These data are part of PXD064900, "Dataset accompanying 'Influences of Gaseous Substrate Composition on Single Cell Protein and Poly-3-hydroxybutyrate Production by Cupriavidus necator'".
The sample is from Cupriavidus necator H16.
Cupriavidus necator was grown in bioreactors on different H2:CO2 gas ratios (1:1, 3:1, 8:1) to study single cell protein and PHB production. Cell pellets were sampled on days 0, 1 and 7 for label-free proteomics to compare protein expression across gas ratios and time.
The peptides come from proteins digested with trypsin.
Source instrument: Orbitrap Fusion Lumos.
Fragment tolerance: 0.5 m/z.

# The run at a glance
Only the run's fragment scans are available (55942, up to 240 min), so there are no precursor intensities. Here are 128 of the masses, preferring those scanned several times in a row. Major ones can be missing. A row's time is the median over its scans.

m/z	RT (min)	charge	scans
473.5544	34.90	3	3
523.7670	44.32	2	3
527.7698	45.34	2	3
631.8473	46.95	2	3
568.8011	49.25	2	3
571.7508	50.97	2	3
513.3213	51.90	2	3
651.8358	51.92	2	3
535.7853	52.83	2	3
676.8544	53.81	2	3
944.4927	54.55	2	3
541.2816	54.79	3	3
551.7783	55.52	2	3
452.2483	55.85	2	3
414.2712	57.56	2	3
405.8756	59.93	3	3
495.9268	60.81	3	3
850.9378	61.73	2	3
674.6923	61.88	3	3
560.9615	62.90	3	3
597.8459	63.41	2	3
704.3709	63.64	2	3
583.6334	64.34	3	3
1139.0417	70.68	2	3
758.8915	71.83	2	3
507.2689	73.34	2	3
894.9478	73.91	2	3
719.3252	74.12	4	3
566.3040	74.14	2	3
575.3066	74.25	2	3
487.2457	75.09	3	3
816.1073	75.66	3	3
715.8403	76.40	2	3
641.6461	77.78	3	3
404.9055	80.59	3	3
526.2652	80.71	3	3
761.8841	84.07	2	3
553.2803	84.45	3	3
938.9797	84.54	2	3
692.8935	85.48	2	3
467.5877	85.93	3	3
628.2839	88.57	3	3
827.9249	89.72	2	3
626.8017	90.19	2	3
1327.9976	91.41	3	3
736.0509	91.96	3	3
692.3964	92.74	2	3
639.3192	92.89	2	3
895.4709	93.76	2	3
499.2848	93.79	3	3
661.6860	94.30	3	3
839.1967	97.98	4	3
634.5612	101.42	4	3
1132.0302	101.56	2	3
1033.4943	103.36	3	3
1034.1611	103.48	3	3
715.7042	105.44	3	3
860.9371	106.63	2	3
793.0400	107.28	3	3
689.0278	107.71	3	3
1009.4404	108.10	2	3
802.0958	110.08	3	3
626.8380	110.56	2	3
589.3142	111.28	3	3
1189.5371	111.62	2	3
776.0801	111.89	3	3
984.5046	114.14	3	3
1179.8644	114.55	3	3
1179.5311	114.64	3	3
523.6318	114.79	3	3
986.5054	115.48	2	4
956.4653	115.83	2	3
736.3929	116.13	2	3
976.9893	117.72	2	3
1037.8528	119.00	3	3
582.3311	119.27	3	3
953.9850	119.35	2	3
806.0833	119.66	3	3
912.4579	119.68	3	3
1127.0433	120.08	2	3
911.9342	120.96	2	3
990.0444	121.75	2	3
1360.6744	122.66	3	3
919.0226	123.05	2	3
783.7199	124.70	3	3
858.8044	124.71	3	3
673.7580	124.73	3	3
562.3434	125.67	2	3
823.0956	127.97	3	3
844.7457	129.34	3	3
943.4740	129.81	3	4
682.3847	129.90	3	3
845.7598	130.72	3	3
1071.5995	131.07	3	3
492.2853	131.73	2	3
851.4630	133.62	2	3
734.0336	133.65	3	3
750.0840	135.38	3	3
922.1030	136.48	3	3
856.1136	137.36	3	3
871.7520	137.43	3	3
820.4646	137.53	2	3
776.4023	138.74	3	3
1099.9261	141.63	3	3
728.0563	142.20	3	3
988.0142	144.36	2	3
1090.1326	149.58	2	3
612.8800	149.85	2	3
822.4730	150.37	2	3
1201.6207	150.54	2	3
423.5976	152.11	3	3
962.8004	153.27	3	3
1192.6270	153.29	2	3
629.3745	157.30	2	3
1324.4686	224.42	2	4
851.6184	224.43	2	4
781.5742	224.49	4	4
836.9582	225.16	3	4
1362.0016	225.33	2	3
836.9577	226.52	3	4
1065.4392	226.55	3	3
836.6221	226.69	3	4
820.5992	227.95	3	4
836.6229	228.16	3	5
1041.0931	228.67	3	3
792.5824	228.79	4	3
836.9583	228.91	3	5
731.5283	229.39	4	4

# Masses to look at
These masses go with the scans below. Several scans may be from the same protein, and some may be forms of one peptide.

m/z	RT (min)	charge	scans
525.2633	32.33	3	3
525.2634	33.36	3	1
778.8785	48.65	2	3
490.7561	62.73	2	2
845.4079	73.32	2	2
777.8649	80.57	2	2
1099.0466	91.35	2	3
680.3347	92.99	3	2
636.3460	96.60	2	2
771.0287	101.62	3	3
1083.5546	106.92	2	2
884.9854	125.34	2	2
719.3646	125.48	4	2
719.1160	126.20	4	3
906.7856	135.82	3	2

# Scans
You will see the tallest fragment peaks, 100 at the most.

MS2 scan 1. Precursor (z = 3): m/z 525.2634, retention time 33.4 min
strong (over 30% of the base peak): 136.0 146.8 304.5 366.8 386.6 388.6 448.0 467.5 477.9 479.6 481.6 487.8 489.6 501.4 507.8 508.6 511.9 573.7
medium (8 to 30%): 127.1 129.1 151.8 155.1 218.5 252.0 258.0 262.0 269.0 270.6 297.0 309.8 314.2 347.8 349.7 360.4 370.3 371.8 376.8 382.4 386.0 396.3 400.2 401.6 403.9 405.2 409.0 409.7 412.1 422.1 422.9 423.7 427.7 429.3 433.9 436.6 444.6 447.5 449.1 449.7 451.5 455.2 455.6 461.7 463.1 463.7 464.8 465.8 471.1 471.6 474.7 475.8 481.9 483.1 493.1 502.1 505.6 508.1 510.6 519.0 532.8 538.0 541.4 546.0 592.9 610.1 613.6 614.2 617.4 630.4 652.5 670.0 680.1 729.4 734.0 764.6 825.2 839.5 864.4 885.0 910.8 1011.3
Labelled peaks:
y1 +K: 146.8
y3 +PR: 400.2
y4 +T: 501.4
y6 +LD: 729.4
y10++: 573.7
b8++: 349.7
b10++ +M[+15.9949]L: 479.6
b4 or b7++: 314.2
Top hit: QGGANAQAM[+15.9949]LDTPRK (98%)

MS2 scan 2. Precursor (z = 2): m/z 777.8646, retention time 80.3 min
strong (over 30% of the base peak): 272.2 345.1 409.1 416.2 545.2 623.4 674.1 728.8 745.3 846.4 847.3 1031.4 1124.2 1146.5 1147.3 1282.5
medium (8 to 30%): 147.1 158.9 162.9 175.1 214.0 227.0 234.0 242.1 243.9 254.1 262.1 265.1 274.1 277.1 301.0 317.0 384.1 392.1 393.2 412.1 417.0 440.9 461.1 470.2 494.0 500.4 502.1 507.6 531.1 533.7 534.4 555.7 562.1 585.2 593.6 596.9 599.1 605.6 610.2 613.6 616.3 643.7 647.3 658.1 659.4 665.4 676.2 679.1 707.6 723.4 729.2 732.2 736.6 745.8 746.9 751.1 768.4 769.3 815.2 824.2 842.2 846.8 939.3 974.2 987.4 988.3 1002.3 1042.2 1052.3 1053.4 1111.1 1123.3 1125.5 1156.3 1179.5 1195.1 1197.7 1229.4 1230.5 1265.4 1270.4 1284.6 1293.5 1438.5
Labelled peaks:
y1 +R: 175.1
y2 +V: 274.1
y3 +A: 345.1
y4 +A: 416.2
y5 +E: 545.2
y7 +SI: 745.3
y8 +T: 846.4
y10 +GQ: 1031.4
y11 +D: 1146.5
y12 +M[+15.9949]: 1293.5
y12++: 647.3
b2 +NF: 262.1
b3 +M[+15.9949]: 409.1
b3-NH3: 392.1
a2: 234.0
y4 isotope: 417.0
y11 isotope: 1147.3
Top hit: NFM[+15.9949]DGQTSIEAAVR (99%)

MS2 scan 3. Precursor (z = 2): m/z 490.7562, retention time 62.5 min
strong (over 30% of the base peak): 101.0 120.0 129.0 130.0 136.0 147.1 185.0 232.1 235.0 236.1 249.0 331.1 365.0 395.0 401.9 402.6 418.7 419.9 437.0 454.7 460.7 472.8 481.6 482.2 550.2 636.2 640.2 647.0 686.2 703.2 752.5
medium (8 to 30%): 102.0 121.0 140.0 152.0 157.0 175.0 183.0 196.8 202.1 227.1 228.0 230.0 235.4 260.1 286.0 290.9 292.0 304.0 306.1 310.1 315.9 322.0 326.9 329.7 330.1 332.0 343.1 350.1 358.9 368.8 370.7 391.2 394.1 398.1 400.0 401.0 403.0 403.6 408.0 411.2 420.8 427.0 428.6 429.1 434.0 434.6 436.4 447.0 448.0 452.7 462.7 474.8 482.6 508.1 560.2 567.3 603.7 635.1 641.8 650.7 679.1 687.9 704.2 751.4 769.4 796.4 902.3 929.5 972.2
Labelled peaks:
y1 +K: 147.1
y2 +L: 260.1
y3 +A: 331.1
y4 +A: 401.9
y6 +FS: 636.2
y7 +D: 751.4
b2 +QT: 230.0
y1-H2O: 129.0
b3-H2O: 326.9
a1: 101.0
a2: 202.1
precursor-H2O++: 481.6
imm(F): 120.0
Top hit: QTDFSAALK (99%)

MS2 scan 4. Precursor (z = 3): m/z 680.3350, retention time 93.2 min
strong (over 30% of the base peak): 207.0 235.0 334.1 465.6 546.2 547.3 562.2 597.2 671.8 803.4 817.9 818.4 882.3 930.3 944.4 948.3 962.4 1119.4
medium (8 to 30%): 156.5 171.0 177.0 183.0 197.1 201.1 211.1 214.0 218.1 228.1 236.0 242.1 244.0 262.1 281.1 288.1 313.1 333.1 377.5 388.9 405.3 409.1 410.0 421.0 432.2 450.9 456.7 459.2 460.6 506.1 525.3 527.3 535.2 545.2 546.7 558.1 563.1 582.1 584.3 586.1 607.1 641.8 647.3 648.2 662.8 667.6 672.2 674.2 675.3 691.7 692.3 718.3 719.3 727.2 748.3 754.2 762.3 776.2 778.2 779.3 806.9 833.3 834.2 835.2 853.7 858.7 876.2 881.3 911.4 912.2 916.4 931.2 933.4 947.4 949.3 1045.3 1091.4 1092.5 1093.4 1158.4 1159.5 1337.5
Labelled peaks:
y2 +SA: 177.0
y5 +HTF: 562.2
y7 +AE: 762.3
y8 +A: 833.3
y9 +P: 930.3
y9++: 465.6
y16++: 817.9
b2 +AY: 235.0
b3 +V: 334.1
b8: 818.4
b10 +GS: 962.4
b10-H2O: 944.4
a2: 207.0
y5 isotope: 563.1
y9 isotope: 931.2
Top hit: AYVAAVKDGSFPAAEHTFSA (99%)

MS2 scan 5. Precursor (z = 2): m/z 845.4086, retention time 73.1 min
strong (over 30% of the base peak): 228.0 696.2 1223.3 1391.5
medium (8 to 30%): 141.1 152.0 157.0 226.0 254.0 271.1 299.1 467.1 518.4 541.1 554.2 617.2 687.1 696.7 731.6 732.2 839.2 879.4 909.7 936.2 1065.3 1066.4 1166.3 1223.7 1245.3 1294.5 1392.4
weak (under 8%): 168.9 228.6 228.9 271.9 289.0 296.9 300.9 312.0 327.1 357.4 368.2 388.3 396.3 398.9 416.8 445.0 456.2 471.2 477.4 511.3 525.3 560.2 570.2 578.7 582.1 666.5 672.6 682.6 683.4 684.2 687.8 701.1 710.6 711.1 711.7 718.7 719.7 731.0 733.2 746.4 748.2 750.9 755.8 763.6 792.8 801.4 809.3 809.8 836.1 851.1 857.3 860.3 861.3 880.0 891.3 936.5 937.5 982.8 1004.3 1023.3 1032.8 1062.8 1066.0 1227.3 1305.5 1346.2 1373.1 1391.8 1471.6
Labelled peaks:
y3 +AAK: 289.0
y6 +GDV: 560.2
y7 +G: 617.2
y8 +D: 732.2
y9 +F: 879.4
y10 +G: 936.2
y11 +E: 1065.3
y12 +T: 1166.3
y13 +G: 1223.3
y14 +A: 1294.5
y15 +P: 1391.5
y15++: 696.2
y16++ +A: 731.6
b2 +GV: 157.0
b3 +A: 228.0
b4 +A: 299.1
b6 +PA: 467.1
a5: 368.2
a4 or y3-H2O: 271.1
y8 isotope: 733.2
Top hit: GVAAPAGTEGFDGGDVAAK (99%)

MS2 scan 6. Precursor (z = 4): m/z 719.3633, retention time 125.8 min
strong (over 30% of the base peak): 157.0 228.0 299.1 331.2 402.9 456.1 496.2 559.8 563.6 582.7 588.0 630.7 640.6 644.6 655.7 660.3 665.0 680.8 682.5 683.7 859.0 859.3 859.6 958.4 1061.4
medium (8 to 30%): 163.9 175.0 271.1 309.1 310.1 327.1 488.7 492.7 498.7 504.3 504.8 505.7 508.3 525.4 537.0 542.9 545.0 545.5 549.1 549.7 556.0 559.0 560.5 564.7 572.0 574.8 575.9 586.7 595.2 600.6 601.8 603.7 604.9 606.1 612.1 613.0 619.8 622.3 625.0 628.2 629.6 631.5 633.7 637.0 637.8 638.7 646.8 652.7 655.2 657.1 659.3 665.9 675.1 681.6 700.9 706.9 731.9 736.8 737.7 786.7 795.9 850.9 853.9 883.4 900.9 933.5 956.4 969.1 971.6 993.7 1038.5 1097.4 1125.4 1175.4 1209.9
Labelled peaks:
y1 +R: 175.0
y2 +R: 331.2
y26+++: 859.3
b2 +GV: 157.0
b3 +A: 228.0
b4 +A: 299.1
a4: 271.1
b17++ or y14++: 736.8
b11 or y19++: 958.4
Top hit: GVAAPAGTEGFDGGDVAAKTAEALLSGERR isolated at M+1 (99%)

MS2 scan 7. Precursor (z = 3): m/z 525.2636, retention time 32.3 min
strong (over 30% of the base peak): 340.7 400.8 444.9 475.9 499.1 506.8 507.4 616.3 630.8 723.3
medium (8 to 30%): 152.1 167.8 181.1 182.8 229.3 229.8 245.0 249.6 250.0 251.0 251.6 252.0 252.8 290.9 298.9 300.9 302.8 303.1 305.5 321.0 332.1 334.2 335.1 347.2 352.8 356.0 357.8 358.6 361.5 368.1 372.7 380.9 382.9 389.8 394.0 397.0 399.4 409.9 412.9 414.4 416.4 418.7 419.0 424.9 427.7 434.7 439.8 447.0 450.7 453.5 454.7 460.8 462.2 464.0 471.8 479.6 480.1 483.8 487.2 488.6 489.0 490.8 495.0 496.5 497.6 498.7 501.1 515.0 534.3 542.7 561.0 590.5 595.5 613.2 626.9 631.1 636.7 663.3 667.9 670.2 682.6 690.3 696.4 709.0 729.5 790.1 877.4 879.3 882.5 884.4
The same precursor as scan 1. Recurring here: scan 1's b10++, y4 and y6.
Labelled peaks:
y2 +RK: 303.1
y4 +TP: 501.1
y5 +D: 616.3
y6 +L: 729.5
y11++: 630.8
y12+++ +A: 444.9
y14++ +GG: 723.3
b6: 499.1
b10++: 479.6
b8-H2O++: 340.7
Top hit: QGGANAQAM[+15.9949]LDTPRK (90%)

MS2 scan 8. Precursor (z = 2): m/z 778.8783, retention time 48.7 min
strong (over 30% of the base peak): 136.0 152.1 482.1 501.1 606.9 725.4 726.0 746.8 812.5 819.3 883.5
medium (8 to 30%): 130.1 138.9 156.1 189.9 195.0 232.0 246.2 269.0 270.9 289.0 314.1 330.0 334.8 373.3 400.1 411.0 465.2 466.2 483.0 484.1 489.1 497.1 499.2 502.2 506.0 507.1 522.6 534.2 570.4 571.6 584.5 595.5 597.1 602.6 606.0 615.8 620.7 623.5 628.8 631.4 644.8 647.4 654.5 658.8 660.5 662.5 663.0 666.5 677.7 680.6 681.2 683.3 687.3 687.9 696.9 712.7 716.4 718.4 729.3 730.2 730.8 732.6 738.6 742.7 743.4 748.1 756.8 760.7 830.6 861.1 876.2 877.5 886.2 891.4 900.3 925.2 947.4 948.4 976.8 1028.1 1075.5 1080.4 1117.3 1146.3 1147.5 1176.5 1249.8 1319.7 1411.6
Compared with scan 1, the neutral mass is about 17.03 Da lighter. Recurring here: that scan's y3, y4 and y6.
Labelled peaks:
y3 +PRK: 400.1
y4 +T: 501.1
y6 +LD: 729.3
y8 +AM[+15.9949]: 947.4
y9 +Q: 1075.5
b5: 411.0
b6 +A: 482.1
b8 +QA: 681.2
a4: 269.0
b6 isotope: 483.0
y4 isotope: 502.2
y8 isotope: 948.4
Top hit: [-17.0265]-QGGANAQAM[+15.9949]LDTPRK (99%)

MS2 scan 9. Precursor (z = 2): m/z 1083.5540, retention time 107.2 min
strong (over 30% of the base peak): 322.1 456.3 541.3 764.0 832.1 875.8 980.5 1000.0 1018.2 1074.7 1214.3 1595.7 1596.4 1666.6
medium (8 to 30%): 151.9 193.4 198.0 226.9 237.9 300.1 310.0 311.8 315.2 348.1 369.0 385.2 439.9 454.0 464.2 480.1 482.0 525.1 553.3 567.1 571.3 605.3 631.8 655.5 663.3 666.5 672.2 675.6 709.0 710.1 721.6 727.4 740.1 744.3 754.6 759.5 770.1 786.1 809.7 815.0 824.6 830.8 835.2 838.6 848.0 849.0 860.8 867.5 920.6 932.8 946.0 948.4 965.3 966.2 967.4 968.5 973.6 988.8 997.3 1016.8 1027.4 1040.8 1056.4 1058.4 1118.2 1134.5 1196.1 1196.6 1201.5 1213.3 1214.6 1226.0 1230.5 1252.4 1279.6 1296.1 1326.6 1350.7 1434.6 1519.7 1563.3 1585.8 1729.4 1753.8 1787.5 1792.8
Labelled peaks:
y3 +PIR: 385.2
y4 +A: 456.3
y6 +TD: 672.2
y15: 1595.7
y16 +A: 1666.6
y17 +S: 1753.8
b3 +AEV: 300.1
y11-NH3: 1196.6
b6-H2O or y5-H2O: 553.3
b6 or y5: 571.3
precursor-H2O++: 1074.7
Top hit: AEVLSAPVDAQLDNATDAPIR (90%)

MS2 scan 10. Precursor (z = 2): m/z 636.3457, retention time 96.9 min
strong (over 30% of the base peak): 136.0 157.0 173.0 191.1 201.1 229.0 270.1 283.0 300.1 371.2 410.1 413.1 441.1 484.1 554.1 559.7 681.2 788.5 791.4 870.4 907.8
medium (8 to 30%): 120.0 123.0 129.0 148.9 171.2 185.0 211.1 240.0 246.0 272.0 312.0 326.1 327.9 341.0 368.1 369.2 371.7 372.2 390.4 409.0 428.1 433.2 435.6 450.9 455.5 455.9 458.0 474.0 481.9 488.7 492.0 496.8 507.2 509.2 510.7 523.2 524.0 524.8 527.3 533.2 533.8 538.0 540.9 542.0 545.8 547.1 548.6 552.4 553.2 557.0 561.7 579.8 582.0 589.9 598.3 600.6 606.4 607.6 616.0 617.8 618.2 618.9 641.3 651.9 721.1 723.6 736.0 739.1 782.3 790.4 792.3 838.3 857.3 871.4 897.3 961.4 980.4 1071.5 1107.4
Labelled peaks:
y2 +TA: 191.1
y9: 788.5
b2 +AI: 185.0
b3 +D: 300.1
b4 +L: 413.1
b5 +A: 484.1
a2: 157.0
a3: 272.0
a6: 553.2
Top hit: AIDLAPATGTVATA (90%)

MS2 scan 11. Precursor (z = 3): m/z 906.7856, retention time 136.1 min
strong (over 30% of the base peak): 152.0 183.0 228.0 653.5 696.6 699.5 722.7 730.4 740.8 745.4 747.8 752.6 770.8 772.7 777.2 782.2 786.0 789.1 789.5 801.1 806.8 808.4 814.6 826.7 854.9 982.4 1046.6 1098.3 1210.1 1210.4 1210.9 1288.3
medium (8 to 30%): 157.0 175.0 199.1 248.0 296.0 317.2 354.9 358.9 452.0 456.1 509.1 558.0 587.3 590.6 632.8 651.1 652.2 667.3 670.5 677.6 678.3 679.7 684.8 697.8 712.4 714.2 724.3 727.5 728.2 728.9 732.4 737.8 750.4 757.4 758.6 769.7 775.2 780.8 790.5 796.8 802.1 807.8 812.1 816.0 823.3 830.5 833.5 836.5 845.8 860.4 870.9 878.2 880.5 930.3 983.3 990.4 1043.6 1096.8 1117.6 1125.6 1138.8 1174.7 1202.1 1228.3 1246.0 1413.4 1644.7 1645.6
Labelled peaks:
y1 +R: 175.0
y7: 745.4
y10 +TAE: 1046.6
y11 +K: 1174.7
y17: 1644.7
y17++: 823.3
y18++ +D: 880.5
y20++ +GF: 982.4
y25++: 1210.4
b2 +GV: 157.0
b3 +A: 228.0
b15++: 652.2
b18++ +VAA: 772.7
b19++ +K: 836.5
y7-H2O: 727.5
y17 isotope: 1645.6
Top hit: GVAAPAGTEGFDGGDVAAKTAEALLSGER isolated at M+1 (90%)

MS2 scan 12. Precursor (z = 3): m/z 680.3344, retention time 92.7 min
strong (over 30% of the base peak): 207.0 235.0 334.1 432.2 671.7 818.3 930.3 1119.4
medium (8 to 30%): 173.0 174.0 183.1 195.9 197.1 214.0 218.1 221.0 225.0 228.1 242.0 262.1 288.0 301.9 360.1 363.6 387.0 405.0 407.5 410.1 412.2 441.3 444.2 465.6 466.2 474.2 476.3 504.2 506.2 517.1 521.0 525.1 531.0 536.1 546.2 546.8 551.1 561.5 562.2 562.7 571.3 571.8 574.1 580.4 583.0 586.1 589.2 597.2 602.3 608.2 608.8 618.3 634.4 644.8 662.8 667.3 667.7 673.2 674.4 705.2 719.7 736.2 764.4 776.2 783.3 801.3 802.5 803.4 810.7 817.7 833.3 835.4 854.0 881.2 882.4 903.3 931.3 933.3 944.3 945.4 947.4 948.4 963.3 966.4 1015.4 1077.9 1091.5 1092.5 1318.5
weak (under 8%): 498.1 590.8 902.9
The same precursor as scan 4. Shared peaks include scan 4's b2, b3, b8, y5, y8, y9 and y16++.
Labelled peaks:
y5: 562.2
y8 +AAE: 833.3
y9 +P: 930.3
y16++: 817.7
y18++ +VA: 902.9
b2 +AY: 235.0
b3 +V: 334.1
b4 +A: 405.0
b5 +A: 476.3
b8 +VKD: 818.3
b8-NH3: 801.3
b11-H2O: 1091.5
a2: 207.0
y9 isotope: 931.3
Top hit: AYVAAVKDGSFPAAEHTFSA (99%)

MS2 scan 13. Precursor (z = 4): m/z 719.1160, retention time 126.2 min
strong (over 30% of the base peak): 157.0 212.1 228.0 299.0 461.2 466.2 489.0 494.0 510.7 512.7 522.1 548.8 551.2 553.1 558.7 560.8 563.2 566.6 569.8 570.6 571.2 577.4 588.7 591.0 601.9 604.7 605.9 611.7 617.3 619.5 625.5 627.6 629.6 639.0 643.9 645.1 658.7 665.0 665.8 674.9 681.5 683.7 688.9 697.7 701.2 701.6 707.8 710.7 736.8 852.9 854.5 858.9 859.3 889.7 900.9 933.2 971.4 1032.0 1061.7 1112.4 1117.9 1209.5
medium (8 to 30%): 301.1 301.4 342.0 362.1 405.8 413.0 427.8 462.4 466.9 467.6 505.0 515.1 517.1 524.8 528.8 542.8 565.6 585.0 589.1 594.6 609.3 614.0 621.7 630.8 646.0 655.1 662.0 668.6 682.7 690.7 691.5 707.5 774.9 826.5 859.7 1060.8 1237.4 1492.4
Against scan 5, this peptide measures about 1183.63 Da heavier. Shared peaks include that scan's b2, b3 and b4.
Labelled peaks:
y4: 517.1
y15+++: 524.8
y18++ +GGD: 900.9
y20++ +FD: 1032.0
y21++ +G: 1060.8
y21+++: 707.5
y26+++: 859.3
b2 +GV: 157.0
b3 +A: 228.0
b4 +A: 299.0
b16++: 701.2
b17++ +A: 736.8
b13-H2O: 1112.4
Top hit: GVAAPAGTEGFDGGDVAAKTAEALLSGERR (99%)

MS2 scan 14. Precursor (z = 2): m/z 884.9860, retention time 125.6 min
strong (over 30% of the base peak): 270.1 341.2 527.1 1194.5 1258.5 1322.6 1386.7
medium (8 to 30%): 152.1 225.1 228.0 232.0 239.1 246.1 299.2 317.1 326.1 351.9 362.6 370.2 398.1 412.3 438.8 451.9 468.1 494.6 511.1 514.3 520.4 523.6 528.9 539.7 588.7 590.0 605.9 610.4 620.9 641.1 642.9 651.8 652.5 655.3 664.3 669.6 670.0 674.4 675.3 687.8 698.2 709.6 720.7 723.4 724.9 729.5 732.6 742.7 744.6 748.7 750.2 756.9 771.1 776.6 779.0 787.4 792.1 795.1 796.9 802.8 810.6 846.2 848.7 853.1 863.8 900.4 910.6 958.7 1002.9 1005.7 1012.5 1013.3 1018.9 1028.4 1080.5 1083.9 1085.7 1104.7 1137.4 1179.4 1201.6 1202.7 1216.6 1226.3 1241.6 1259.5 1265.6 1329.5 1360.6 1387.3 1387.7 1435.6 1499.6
Labelled peaks:
y2 +AR: 246.1
y3 +A: 317.1
y5 +PL: 527.1
y6 +M[+15.9949]: 674.4
y7 +L: 787.4
y8 +L: 900.4
y11 +GED: 1201.6
y12 +G: 1258.5
y13 +A: 1329.5
y14 +G: 1386.7
y15 +L: 1499.6
b3 +VAV: 270.1
b6 +LGA: 511.1
y2-H2O: 228.0
y3-H2O: 299.2
a5 or y4-H2O: 412.3
y11 isotope: 1202.7
y12 isotope: 1259.5
Top hit: VAVLGAGGEDLLM[+15.9949]PLAAR (99%)

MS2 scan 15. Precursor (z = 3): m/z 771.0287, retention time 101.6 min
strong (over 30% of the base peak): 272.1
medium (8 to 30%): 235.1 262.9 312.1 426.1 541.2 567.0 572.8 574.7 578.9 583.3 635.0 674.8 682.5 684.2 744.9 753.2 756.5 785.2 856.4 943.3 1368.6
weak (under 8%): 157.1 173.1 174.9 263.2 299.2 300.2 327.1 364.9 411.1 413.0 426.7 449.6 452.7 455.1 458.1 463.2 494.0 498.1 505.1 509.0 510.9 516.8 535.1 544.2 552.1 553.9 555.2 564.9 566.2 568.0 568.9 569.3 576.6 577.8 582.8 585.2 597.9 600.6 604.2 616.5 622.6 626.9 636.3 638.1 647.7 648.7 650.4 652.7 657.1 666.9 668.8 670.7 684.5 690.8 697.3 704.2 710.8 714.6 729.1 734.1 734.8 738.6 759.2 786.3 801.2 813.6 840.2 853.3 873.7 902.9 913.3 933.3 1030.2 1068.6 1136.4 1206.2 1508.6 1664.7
Labelled peaks:
y1 +R: 174.9
y2 +P: 272.1
y5 +PVD: 583.3
y6 +T: 684.2
y7 +T: 785.2
y8 +A: 856.4
y10++ +YS: 553.9
b13-H2O: 1508.6
y9 or b8: 943.3
y12 or b11: 1368.6
y7 isotope: 786.3
Top hit: STPHFPIYM[+15.9949]DYSATTPVDPR (99%)

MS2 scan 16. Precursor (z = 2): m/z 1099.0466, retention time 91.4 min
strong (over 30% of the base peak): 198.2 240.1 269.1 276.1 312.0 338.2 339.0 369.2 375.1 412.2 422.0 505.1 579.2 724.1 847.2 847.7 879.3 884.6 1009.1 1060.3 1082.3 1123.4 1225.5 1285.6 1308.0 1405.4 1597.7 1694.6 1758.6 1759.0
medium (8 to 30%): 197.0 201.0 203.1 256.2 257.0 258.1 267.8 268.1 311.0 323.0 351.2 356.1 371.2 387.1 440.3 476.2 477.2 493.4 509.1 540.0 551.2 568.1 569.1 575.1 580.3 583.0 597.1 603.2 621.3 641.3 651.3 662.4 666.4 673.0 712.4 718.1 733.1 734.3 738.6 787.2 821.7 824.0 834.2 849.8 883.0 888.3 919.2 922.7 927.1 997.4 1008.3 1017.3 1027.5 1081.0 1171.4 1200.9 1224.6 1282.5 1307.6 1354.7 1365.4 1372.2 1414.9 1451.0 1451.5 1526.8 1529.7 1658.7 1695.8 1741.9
Labelled peaks:
y2 +EK: 276.1
y3 +V: 375.1
y4 +T: 476.2
y5 +V: 575.1
y7 +GT: 733.1
y11: 1171.4
b2 +VP: 197.0
b3 +A: 268.1
b4 +A: 339.0
b5 +T: 440.3
b11-H2O: 1008.3
a3: 240.1
a4: 311.0
a6: 509.1
a8: 651.3
y17++ or y8-NH3: 879.3
Top hit: VPAATPAAM[+15.9949]SLGAM[+15.9949]YGTVTVEK (90%)

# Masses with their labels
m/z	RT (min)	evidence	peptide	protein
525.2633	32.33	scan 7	QGGANAQAM[+15.9949]LDTPRK	nuoG
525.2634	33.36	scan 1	QGGANAQAM[+15.9949]LDTPRK	nuoG
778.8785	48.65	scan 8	[-17.0265]-QGGANAQAM[+15.9949]LDTPRK	nuoG
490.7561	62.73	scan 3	QTDFSAALK	nuoG
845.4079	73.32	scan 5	GVAAPAGTEGFDGGDVAAK	nuoG
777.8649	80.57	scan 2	NFM[+15.9949]DGQTSIEAAVR	panB
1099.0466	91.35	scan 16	VPAATPAAM[+15.9949]SLGAM[+15.9949]YGTVTVEK	nuoG
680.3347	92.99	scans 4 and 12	AYVAAVKDGSFPAAEHTFSA	panB
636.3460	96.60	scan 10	AIDLAPATGTVATA	nuoG
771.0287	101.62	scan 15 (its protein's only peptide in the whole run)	STPHFPIYM[+15.9949]DYSATTPVDPR	iscS (rests on one peptide)
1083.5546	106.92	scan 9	AEVLSAPVDAQLDNATDAPIR	nuoG
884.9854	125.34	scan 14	VAVLGAGGEDLLM[+15.9949]PLAAR	nuoG
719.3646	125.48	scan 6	GVAAPAGTEGFDGGDVAAKTAEALLSGERR isolated at M+1	nuoG
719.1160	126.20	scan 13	GVAAPAGTEGFDGGDVAAKTAEALLSGERR	nuoG
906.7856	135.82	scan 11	GVAAPAGTEGFDGGDVAAKTAEALLSGER isolated at M+1	nuoG

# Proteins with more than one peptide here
- Scans 1, 3, 5, 6, 7, 8, 9, 10, 11, 13, 14 and 16: 9 peptides of NADH-quinone oxidoreductase (nuoG, Q0KCS4). These scans cover residues 347-355, 401-418, 442-471, 524-538, 647-667 and 753-788 of its 788 residues.
- Scans 2, 4 and 12: 2 peptides of 3-methyl-2-oxobutanoate hydroxymethyltransferase (panB, Q0K762). These scans cover residues 240-273 of its 273 residues.